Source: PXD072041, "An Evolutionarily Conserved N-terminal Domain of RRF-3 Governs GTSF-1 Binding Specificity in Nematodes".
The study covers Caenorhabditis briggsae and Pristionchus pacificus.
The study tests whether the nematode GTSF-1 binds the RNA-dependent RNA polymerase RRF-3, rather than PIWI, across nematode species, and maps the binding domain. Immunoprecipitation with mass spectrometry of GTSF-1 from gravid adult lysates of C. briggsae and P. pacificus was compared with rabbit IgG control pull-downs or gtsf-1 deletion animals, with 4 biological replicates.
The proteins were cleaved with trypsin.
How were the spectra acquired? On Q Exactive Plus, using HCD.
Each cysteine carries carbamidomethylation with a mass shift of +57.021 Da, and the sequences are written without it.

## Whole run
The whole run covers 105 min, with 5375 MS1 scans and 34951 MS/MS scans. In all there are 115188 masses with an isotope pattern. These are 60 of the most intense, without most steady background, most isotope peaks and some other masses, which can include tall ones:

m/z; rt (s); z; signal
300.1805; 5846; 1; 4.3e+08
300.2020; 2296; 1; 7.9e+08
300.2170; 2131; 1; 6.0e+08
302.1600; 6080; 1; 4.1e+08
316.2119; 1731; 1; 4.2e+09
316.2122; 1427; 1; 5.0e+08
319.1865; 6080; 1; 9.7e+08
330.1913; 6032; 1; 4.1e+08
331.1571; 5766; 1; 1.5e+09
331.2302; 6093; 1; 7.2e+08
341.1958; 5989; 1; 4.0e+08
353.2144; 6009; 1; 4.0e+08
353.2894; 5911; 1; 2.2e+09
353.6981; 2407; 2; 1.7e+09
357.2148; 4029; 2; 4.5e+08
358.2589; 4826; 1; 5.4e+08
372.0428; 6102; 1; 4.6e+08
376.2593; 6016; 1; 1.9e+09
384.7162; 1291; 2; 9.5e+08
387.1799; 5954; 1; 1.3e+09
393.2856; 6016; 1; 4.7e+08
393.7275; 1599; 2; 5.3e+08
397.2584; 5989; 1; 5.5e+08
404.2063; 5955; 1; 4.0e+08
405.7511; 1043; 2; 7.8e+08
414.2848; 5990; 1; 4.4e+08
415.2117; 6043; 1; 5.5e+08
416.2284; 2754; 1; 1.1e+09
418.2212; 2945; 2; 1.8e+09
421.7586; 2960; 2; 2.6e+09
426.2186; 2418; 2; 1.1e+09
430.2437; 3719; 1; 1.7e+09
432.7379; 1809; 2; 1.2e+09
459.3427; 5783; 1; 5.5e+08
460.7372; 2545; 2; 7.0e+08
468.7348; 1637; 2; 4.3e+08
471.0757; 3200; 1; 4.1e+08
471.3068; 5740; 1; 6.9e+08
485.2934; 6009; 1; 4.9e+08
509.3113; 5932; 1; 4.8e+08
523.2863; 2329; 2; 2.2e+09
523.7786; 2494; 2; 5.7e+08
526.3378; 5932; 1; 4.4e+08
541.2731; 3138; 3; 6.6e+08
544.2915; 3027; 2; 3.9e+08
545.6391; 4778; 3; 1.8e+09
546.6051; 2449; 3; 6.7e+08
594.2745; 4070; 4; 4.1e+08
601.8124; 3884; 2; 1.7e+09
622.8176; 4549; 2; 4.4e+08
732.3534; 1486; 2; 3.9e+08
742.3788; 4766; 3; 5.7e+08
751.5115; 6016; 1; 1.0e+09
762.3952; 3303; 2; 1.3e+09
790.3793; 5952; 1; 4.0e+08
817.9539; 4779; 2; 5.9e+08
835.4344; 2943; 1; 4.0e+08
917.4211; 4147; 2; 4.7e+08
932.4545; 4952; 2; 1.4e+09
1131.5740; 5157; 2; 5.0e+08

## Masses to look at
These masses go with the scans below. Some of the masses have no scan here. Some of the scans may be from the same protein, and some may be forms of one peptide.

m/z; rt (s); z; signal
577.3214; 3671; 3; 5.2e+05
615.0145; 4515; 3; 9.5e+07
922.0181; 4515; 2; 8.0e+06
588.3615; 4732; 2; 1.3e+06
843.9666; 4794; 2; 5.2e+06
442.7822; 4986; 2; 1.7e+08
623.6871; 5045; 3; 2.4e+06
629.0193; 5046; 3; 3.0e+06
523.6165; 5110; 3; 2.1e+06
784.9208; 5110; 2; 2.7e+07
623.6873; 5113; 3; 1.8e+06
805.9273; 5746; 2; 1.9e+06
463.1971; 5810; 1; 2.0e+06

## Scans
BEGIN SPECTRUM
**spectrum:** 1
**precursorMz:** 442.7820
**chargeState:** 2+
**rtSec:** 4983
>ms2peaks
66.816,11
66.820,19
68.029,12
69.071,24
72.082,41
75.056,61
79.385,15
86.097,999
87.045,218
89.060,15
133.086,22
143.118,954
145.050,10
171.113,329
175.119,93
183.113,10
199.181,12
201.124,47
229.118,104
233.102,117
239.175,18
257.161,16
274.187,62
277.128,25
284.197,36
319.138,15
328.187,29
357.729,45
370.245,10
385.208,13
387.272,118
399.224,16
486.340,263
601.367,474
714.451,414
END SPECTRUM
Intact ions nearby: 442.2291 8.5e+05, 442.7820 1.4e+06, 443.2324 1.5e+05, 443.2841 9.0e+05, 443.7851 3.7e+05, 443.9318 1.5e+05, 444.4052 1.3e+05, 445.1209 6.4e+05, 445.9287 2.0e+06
Candidates:
  GILDVLVR: 0.50
  GIIDVLVR: 0.50
Mass alone cannot separate the I and L versions.
Fragment ions (first sequence): immonium L/I (86.097); a2 (143.118); y5 (601.367); y6 (714.451); b2 (171.113); y4 (486.340); y3 (387.272); int(LD) (229.118); y1 (175.119); y2 (274.187); int(LD-28) (201.124); y6^2 (357.729); immonium V (72.082); b3 (284.197); int(LDV) (328.187); b4 (399.224); y2-17 (257.161); y3-17 (370.245)

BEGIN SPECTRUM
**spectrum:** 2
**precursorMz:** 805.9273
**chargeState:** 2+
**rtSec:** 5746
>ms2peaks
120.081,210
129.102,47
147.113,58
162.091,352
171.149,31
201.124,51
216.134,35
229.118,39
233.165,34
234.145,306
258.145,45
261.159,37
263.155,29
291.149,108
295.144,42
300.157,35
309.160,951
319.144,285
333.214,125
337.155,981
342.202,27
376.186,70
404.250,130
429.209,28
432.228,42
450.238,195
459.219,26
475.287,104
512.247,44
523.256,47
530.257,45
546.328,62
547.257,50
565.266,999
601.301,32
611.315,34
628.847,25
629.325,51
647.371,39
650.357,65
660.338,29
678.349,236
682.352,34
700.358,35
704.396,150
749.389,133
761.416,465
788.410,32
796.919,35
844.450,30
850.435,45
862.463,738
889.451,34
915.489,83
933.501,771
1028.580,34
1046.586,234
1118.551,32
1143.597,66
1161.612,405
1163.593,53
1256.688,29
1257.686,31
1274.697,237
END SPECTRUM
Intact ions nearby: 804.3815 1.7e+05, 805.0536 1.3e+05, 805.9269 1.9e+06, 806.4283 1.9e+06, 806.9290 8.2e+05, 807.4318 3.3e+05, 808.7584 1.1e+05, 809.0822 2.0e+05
Candidates:
  [+42.0106]-FFLDLATGGTAAAVSK: 0.55
Fragment ions: b4 (565.266); b2 (337.155); a2 (309.160); y11 (933.501); y10 (862.463); y9 (761.416); y13 (1161.612); a1 (162.091); y2 (234.145); b2-18 (319.144); y14 (1274.697); b5 (678.349); y12 (1046.586); immonium F (120.081); b3 (450.238); y8 (704.396); b6 (749.389); y4 (404.250); y3 (333.214); y5 (475.287); y11-18 (915.489); int(FLD) (376.186); y13-18 (1143.597); a5 (650.357); y6 (546.328); y1 (147.113); int(LD-28) (201.124); b4-18 (547.257); y1-18 (129.102); int(AVS) (258.145); b7 (850.435); b3-18 (432.228); y7 (647.371); int(LD) (229.118); int(FL) (261.159); precursor-18^2 (796.919); y2-18 (216.134); int(DLA) (300.157); b8-18 (889.451); y12-18 (1028.580); int(FL-28) (233.165); b11-18 (1118.551); y14-18 iso1 (1257.686); y10-18 (844.450); y14-18 (1256.688); b5-18 (660.338); int(LDL) (342.202); y14-18^2 (628.847)

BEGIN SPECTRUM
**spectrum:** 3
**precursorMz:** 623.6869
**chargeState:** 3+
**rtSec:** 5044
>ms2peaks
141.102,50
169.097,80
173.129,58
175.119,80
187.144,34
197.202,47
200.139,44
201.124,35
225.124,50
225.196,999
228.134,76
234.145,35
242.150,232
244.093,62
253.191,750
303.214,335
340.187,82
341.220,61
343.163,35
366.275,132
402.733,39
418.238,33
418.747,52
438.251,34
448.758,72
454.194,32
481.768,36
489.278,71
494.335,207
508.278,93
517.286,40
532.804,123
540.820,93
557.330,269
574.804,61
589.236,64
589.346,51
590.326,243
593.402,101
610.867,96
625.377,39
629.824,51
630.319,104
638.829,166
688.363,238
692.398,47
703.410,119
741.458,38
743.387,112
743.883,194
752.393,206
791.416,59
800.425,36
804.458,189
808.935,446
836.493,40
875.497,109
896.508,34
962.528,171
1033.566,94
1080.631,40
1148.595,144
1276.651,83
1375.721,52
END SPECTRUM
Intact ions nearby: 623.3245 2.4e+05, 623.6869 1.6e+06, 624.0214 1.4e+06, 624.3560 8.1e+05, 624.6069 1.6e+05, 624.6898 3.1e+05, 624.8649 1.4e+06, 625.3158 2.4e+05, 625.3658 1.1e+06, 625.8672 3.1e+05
Candidates:
  [+26.0157]-LLLQVQDASATITADKR: 0.80
Fragment ions: a2 (225.196); b2 (253.191); y15^2 (808.935); y2 (303.214); y5 (590.326); y13^2 (688.363); int(LQ) (242.150); b4 (494.335); y14^2 (752.393); y14-17^2 (743.883); y7 (804.458); y9 (962.528); y12^2 (638.829); y11 (1148.595); b3 (366.275); y6 (703.410); y14-18^2 (743.387); y8 (875.497); y12-17^2 (630.319); b5 (593.402); y10 (1033.566); y10-18^2 (508.278); y12 (1276.651); y1 (175.119); int(QV) (228.134); y4 (489.278); int(QD) (244.093); int(LQV) (341.220); y11^2 (574.804); y13 (1375.721); y12-18^2 (629.824); int(QV-28) (200.139); b7 (836.493); y10^2 (517.286); y7^2 (402.733); y15-17^2 (800.425); y9^2 (481.768); int(VQD) (343.163); y8^2 (438.251); y3 (418.238)

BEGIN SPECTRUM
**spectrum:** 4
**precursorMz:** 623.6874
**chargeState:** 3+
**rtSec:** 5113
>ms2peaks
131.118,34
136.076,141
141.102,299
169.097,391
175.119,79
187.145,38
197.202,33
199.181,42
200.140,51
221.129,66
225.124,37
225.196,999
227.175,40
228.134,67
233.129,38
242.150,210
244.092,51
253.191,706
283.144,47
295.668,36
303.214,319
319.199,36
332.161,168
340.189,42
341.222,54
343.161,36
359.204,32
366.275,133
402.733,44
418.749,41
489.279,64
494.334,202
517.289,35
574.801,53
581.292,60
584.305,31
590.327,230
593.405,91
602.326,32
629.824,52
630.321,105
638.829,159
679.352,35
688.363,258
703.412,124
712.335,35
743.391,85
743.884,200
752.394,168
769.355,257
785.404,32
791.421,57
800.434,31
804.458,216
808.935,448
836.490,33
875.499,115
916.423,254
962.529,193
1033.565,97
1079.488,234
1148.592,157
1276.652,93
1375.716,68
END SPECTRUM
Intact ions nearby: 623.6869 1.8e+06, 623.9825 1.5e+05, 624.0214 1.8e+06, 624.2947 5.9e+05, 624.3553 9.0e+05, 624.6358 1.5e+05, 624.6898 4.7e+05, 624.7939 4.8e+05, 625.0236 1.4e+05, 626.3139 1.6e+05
Candidates:
  [+26.0157]-LLLQVQDASATITADKR: 0.80
Fragment ions: a2 (225.196); b2 (253.191); y15^2 (808.935); y2 (303.214); y13^2 (688.363); y5 (590.327); y7 (804.458); int(LQ) (242.150); b4 (494.334); y14-17^2 (743.884); y9 (962.529); y14^2 (752.394); y12^2 (638.829); y11 (1148.592); b3 (366.275); y6 (703.412); y8 (875.499); y12-17^2 (630.321); y10 (1033.565); y12 (1276.652); b5 (593.405); y14-18^2 (743.391); y1 (175.119); y13 (1375.716); int(QV) (228.134); y4 (489.279); y11^2 (574.801); y12-18^2 (629.824); int(QV-28) (200.140); int(QD) (244.092); y7^2 (402.733); int(LL-28) (199.181); int(LL) (227.175); y5^2 (295.668); int(VQD) (343.161); y10^2 (517.289); y13-18^2 (679.352); b7 (836.490)

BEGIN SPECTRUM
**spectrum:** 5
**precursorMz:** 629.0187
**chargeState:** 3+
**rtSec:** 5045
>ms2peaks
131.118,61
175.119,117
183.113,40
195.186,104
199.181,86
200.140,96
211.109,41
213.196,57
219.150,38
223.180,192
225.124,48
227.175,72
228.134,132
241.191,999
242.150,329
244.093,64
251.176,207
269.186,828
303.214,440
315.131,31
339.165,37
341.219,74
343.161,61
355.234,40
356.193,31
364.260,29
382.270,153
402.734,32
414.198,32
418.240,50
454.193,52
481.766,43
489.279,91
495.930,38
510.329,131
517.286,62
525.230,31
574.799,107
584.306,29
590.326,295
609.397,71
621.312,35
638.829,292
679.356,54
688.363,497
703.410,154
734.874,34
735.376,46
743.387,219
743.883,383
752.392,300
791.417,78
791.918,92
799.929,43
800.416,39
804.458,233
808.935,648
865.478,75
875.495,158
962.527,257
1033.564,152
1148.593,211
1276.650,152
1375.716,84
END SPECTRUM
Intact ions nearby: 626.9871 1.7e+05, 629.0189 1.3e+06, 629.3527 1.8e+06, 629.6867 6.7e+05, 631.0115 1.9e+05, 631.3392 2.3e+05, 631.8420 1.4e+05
Candidates:
  [+42.0106]-LLLQVQDASATITADKR: 0.80
Fragment ions: a2 (241.191); b2 (269.186); y15^2 (808.935); y13^2 (688.363); y2 (303.214); y14-17^2 (743.883); int(LQ) (242.150); y14^2 (752.392); y5 (590.326); y12^2 (638.829); y9 (962.527); y7 (804.458); y14-18^2 (743.387); y11 (1148.593); b2-18 (251.176); y8 (875.495); y6 (703.410); b3 (382.270); y12 (1276.650); y10 (1033.564); int(QV) (228.134); b4 (510.329); y1 (175.119); y11^2 (574.799); int(QV-28) (200.140); y4 (489.279); int(LL-28) (199.181); y13 (1375.716); y16^2 (865.478); int(LQV) (341.219); int(LL) (227.175); b5 (609.397); int(QD) (244.093); y10^2 (517.286); int(VQD) (343.161); y13-18^2 (679.356); y3 (418.240); y15-18^2 (799.929); y9^2 (481.766); int(LLQ) (355.234); y15-17^2 (800.416); y7^2 (402.734); int(VQDA) (414.198); int(QVQ) (356.193); int(QDA) (315.131); b3-18 (364.260)

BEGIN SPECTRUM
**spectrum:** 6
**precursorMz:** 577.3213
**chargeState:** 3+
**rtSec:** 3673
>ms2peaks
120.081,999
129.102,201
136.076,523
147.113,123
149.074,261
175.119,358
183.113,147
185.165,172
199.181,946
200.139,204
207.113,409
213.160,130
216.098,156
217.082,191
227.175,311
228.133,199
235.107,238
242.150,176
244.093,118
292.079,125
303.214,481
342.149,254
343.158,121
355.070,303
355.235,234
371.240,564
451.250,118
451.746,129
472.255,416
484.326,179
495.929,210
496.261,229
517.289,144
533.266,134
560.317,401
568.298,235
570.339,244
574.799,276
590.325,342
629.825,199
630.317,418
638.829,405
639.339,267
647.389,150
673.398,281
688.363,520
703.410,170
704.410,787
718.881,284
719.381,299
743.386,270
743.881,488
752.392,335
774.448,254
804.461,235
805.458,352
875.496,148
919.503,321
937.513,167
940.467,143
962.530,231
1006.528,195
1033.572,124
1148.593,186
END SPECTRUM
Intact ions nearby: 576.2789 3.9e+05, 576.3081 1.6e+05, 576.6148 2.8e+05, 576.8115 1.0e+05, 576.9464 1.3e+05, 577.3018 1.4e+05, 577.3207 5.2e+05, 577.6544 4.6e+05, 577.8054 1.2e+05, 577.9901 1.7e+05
Candidates:
  LLQVQDASATITADKR: 0.99
Fragment ions: a2 (199.181); y13^2 (688.363); y14-17^2 (743.881); y2 (303.214); y12-17^2 (630.317); y4-17 (472.255); y12^2 (638.829); y1 (175.119); y5 (590.325); y14^2 (752.392); b2 (227.175); y11^2 (574.799); y14-18^2 (743.386); y7 (804.461); b3 (355.235); y9 (962.530); y12-18^2 (629.825); y11 (1148.593); y6 (703.410); y8 (875.496); y10^2 (517.289); y10 (1033.572)

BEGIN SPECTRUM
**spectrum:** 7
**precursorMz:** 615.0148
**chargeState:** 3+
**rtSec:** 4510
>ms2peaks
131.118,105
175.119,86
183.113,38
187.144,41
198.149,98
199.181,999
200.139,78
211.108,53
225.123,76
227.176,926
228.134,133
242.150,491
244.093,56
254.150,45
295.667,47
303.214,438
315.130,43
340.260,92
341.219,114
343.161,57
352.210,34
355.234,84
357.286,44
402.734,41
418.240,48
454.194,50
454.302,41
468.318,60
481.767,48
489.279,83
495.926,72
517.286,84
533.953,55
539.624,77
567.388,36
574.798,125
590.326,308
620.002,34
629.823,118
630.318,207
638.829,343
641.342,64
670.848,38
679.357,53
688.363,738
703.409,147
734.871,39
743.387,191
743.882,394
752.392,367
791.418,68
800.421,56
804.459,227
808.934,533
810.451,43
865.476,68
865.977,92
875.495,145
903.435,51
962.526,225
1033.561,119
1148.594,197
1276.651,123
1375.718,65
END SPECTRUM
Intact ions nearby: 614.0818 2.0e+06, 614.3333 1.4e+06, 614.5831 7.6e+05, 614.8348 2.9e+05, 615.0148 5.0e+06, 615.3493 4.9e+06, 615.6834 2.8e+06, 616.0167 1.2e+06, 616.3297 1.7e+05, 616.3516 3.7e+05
Compared with scan 6, this peptide measures about 113.08 Da heavier. Recurring here: that scan's y9, y10, y10^2, y11, y11^2, y12^2, y13^2 and y14^2. Shifted by that mass: that scan's b3 to 468.318 (b4 here).
Candidates:
  LLLQVQDASATITADKR: 0.99
Fragment ions: a2 (199.181); b2 (227.176); y13^2 (688.363); y15^2 (808.934); int(LQ) (242.150); y2 (303.214); y14-17^2 (743.882); y14^2 (752.392); y12^2 (638.829); y5 (590.326); y7 (804.459); y9 (962.526); y12-17^2 (630.318); y11 (1148.594); y14-18^2 (743.387); y6 (703.409); y8 (875.495); int(QV) (228.134); y11^2 (574.798); y12 (1276.651); y10 (1033.561); y12-18^2 (629.823); int(LQV) (341.219); b3 (340.260); y16^2 iso1 (865.977); y1 (175.119); y10^2 (517.286); int(LLQ) (355.234); y4 (489.279); int(QV-28) (200.139); y15^3 (539.624); y16^2 (865.476); y13 (1375.718); b4 (468.318); int(VQD) (343.161); int(QD) (244.093); y15-17^2 (800.421); y13-18^2 (679.357); y3 (418.240); y9^2 (481.767); y5^2 (295.667); int(QDA) (315.130); int(LLQV) (454.302); y7^2 (402.734); b5 (567.388); y6^2 (352.210)

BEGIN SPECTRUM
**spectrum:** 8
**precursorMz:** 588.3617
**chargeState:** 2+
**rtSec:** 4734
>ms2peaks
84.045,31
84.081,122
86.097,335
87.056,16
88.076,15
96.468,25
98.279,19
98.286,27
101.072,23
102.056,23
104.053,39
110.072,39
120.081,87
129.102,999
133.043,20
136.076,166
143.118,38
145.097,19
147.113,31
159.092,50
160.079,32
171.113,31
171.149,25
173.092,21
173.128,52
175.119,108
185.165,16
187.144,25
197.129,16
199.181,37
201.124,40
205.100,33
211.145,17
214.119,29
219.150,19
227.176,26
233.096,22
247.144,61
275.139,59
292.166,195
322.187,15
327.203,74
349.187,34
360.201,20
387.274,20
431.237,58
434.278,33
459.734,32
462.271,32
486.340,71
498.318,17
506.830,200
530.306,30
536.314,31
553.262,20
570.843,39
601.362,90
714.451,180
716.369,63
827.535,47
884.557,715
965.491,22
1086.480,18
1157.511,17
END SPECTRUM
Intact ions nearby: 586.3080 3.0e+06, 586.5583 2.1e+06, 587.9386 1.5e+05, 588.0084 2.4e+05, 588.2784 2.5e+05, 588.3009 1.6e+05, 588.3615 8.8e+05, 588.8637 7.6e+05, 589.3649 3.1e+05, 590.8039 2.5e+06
Candidates:
  YKGILDVLVR: 0.50
  YKGIIDVLVR: 0.50
Mass alone cannot separate the I and L versions.
Fragment ions (first sequence): y8 (884.557); immonium L/I (86.097); y9^2 (506.830); b2 (292.166); y6 (714.451); immonium Y (136.076); immonium K-17 (84.081); y1 (175.119); y5 (601.362); y4 (486.340); b2-17 (275.139); y7 (827.535); int(GI-28) (143.118); int(IL-28) (199.181); b3 (349.187); a4 (434.278); b4 (462.271); int(GI) (171.113); int(IL) (227.176); y3 (387.274); y9-17^2 (498.318)

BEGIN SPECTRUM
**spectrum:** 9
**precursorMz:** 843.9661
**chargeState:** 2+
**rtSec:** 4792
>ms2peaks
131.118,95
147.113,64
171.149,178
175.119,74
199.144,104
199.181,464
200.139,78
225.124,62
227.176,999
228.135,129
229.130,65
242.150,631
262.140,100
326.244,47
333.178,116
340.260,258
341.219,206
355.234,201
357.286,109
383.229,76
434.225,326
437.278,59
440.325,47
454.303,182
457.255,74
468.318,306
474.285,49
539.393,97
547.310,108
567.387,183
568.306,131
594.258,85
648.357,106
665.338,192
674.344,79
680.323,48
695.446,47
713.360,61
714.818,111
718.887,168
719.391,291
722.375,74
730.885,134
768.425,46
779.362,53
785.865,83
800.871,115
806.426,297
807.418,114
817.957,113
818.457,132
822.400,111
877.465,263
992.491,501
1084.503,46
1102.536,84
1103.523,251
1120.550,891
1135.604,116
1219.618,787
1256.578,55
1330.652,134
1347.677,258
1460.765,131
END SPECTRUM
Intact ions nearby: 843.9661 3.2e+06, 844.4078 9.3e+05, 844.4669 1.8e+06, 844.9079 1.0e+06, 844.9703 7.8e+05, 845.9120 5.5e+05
Against scan 7, this peptide measures about 156.10 Da lighter. Recurring here: that scan's b2, b3, b4 and b5. Moved by the same mass: that scan's y2 to 147.113 (y1 here), y3 to 262.140 (y2 here), y4 to 333.178 (y3 here), y5 to 434.225 (y4 here), y6 to 547.310 (y5 here).
Candidates:
  LLLQVQDASATITADK: 0.99
Fragment ions: b2 (227.176); y11 (1120.550); y12 (1219.618); int(LQ) (242.150); y10 (992.491); a2 (199.181); y4 (434.225); b4 (468.318); y8 (806.426); y7 (719.391); y9 (877.465); y13 (1347.677); b3 (340.260); y11-17 (1103.523); int(LQV) (341.219); int(LLQ) (355.234); y13-18^2 (665.338); b5 (567.387); int(LLQV) (454.303); y14^2 (730.885); y13-17 (1330.652); y14 (1460.765); int(QV) (228.135); y3 (333.178); y5 (547.310); y6 (648.357); y2 (262.140); a5 (539.393); y11-18 (1102.536); y13^2 (674.344); int(QV-28) (200.139); y14-17^2 (722.375); y1 (147.113); a4 (440.325); b6 (695.446)

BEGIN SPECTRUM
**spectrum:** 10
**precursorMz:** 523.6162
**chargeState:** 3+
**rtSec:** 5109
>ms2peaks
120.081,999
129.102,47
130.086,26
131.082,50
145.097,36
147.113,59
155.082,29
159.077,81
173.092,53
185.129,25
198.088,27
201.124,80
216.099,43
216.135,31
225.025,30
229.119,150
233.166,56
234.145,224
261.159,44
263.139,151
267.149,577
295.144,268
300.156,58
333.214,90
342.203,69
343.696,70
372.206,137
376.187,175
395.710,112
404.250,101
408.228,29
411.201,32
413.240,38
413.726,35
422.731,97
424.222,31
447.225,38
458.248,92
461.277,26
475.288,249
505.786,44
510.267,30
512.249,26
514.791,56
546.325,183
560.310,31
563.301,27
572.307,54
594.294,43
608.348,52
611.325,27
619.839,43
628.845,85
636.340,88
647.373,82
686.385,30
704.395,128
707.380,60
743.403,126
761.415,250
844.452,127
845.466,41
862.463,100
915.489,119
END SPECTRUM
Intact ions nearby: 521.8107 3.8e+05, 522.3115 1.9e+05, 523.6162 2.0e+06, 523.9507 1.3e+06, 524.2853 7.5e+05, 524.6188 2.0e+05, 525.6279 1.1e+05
Candidates:
  FFLDLATGGTAAAVSK: 0.99
Fragment ions: immonium F (120.081); a2 (267.149); b2 (295.144); y9 (761.415); y5 (475.288); y2 (234.145); y6 (546.325); int(FLD) (376.187); int(LD) (229.119); y9-18^2 (372.206); y8 (704.395); y10-18 (844.452); y9-18 (743.403); y11-18 (915.489); y4 (404.250); y10 (862.463); y10-18^2 (422.731); y11-18^2 (458.248); y3 (333.214); b5 (636.340); y14-18^2 (628.845); y7 (647.373); int(TG) (159.077); int(LD-28) (201.124); y8-18^2 (343.696); int(LDL) (342.203); b6 (707.380); y1 (147.113); int(DLA) (300.156); int(FL-28) (233.166); y12-18^2 (514.791); y13-18^2 (572.307); int(AT) (173.092); a5 (608.348); int(TG-28) (131.082); y1-18 (129.102); int(FL) (261.159); int(TGG) (216.099); int(LDLA) (413.240); int(AT-28) (145.097); y2-18 (216.135); y8-18 (686.385); b3 (408.228); int(AT-18) (155.082); int(TGG-18) (198.088); y1-17 (130.086); int(LA) (185.129)

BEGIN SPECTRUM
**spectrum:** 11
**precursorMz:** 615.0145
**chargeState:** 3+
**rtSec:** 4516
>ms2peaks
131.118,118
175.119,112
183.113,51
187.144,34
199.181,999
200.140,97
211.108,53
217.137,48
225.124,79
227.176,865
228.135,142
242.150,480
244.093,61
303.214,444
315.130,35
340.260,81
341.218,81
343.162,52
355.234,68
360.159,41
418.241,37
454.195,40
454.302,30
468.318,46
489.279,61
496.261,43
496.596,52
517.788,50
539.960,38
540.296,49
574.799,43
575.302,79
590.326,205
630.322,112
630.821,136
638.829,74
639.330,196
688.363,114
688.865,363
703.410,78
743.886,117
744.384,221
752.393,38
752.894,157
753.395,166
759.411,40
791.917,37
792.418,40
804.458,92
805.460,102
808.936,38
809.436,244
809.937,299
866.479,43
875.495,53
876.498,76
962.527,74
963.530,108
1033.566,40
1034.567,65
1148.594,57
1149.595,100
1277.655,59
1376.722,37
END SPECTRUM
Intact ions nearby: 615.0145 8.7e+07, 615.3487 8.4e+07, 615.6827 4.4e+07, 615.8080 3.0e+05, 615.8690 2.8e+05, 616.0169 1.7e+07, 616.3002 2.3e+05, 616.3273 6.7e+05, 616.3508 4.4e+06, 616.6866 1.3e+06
Same precursor as scan 7 and at about the same time. Shared peaks include that scan's y9, y10, y11, y11^2, y12^2, y13^2, y14^2 and y15^2.
Candidates:
  LLLQVQDASATITADKR: 0.99
Fragment ions: a2 (199.181); b2 (227.176); int(LQ) (242.150); y2 (303.214); y5 (590.326); int(QV) (228.135); y12-17^2 iso1 (630.821); y14-17^2 (743.886); y13^2 (688.363); y1 (175.119); y12-17^2 (630.322); int(QV-28) (200.140); y7 (804.458); int(LQV) (341.218); b3 (340.260); y6 (703.410); y9 (962.527); y12^2 (638.829); int(LLQ) (355.234); y4 (489.279); int(QD) (244.093); y11 (1148.594); y8 (875.495); int(VQD) (343.162); b4 (468.318); y11^2 (574.799); y10 (1033.566); y14^2 (752.393); y15^2 (808.936); y3 (418.241); int(QDA) (315.130); int(LLQV) (454.302)

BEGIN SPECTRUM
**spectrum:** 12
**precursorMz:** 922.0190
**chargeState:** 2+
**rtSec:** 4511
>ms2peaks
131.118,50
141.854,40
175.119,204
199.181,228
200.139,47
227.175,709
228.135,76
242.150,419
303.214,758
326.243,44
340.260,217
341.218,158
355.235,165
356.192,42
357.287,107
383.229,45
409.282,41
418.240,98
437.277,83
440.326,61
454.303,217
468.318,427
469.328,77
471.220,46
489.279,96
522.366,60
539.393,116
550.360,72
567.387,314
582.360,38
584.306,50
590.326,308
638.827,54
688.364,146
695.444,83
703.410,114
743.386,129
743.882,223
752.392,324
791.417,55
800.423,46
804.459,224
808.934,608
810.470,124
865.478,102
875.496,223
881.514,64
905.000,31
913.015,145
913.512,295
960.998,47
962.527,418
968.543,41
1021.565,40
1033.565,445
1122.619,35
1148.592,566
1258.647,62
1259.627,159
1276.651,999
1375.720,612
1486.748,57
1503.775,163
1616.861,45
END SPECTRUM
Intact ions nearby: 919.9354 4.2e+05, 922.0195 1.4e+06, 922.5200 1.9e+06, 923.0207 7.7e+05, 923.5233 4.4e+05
Same neutral mass as scan 7, at another charge and at about the same time. Recurring here: scan 7's y11, y12, y12^2, y13, y13^2, y14^2, y15^2 and y16^2.
Candidates:
  LLLQVQDASATITADKR: 0.99
Fragment ions: y12 (1276.651); y2 (303.214); b2 (227.175); y13 (1375.720); y15^2 (808.934); y11 (1148.592); y10 (1033.565); b4 (468.318); int(LQ) (242.150); y9 (962.527); y14^2 (752.392); b5 (567.387); y5 (590.326); precursor-17^2 (913.512); a2 (199.181); y7 (804.459); y8 (875.496); y14-17^2 (743.882); b3 (340.260); int(LLQV) (454.303); y1 (175.119); int(LLQ) (355.235); y14 (1503.775); y12-17 (1259.627); int(LQV) (341.218); y13^2 (688.364); precursor-18^2 (913.015); y14-18^2 (743.386); b7 (810.470); a5 (539.393); y6 (703.410); y16^2 (865.478); y3 (418.240); y4 (489.279); b6 (695.444); int(QV) (228.135); b5-17 (550.360); b8 (881.514); y12-18 (1258.647); a4 (440.326); y14-17 (1486.748); y12^2 (638.827); int(QV-28) (200.139); int(QVQD) (471.220); y15-17^2 (800.423); y15 (1616.861); int(QVQ) (356.192); b9 (968.543); b10-18 (1021.565); b11-18 (1122.619)

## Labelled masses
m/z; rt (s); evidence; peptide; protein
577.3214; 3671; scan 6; LLQVQDASATITADKR; ADP/ATP translocase (A0A454Y0P1)
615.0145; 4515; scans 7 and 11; LLLQVQDASATITADKR; ADP/ATP translocase (A0A454Y0P1)
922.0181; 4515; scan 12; LLLQVQDASATITADKR; ADP/ATP translocase (A0A454Y0P1)
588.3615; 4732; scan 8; YKGILDVLVR (I or L uncertain); ADP/ATP translocase (A0A454Y0P1)
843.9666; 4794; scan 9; LLLQVQDASATITADK; ADP/ATP translocase (A0A454Y0P1)
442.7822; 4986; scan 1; GILDVLVR (I or L uncertain); ADP/ATP translocase (A0A454Y0P1)
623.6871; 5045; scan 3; [+26.0157]-LLLQVQDASATITADKR (uncertain); ADP/ATP translocase (A0A454Y0P1), if the peptide is right
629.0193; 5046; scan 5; [+42.0106]-LLLQVQDASATITADKR (uncertain); ADP/ATP translocase (A0A454Y0P1), if the peptide is right
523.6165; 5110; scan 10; FFLDLATGGTAAAVSK; ADP/ATP translocase (A0A454Y0P1)
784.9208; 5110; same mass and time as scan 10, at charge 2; FFLDLATGGTAAAVSK; ADP/ATP translocase (A0A454Y0P1)
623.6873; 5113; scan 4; [+26.0157]-LLLQVQDASATITADKR (uncertain); ADP/ATP translocase (A0A454Y0P1), if the peptide is right
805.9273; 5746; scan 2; [+42.0106]-FFLDLATGGTAAAVSK (uncertain); ADP/ATP translocase (A0A454Y0P1), if the peptide is right
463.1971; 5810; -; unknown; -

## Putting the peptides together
- Scans 1, 6, 7, 8, 9, 10, 11 and 12: 6 peptides of ADP/ATP translocase (WBGene00278440, A0A454Y0P1, Pristionchus pacificus). These scans cover residues 13-28 and 39-65 of its 300 residues. Scans 2, 3, 4 and 5 may belong here too.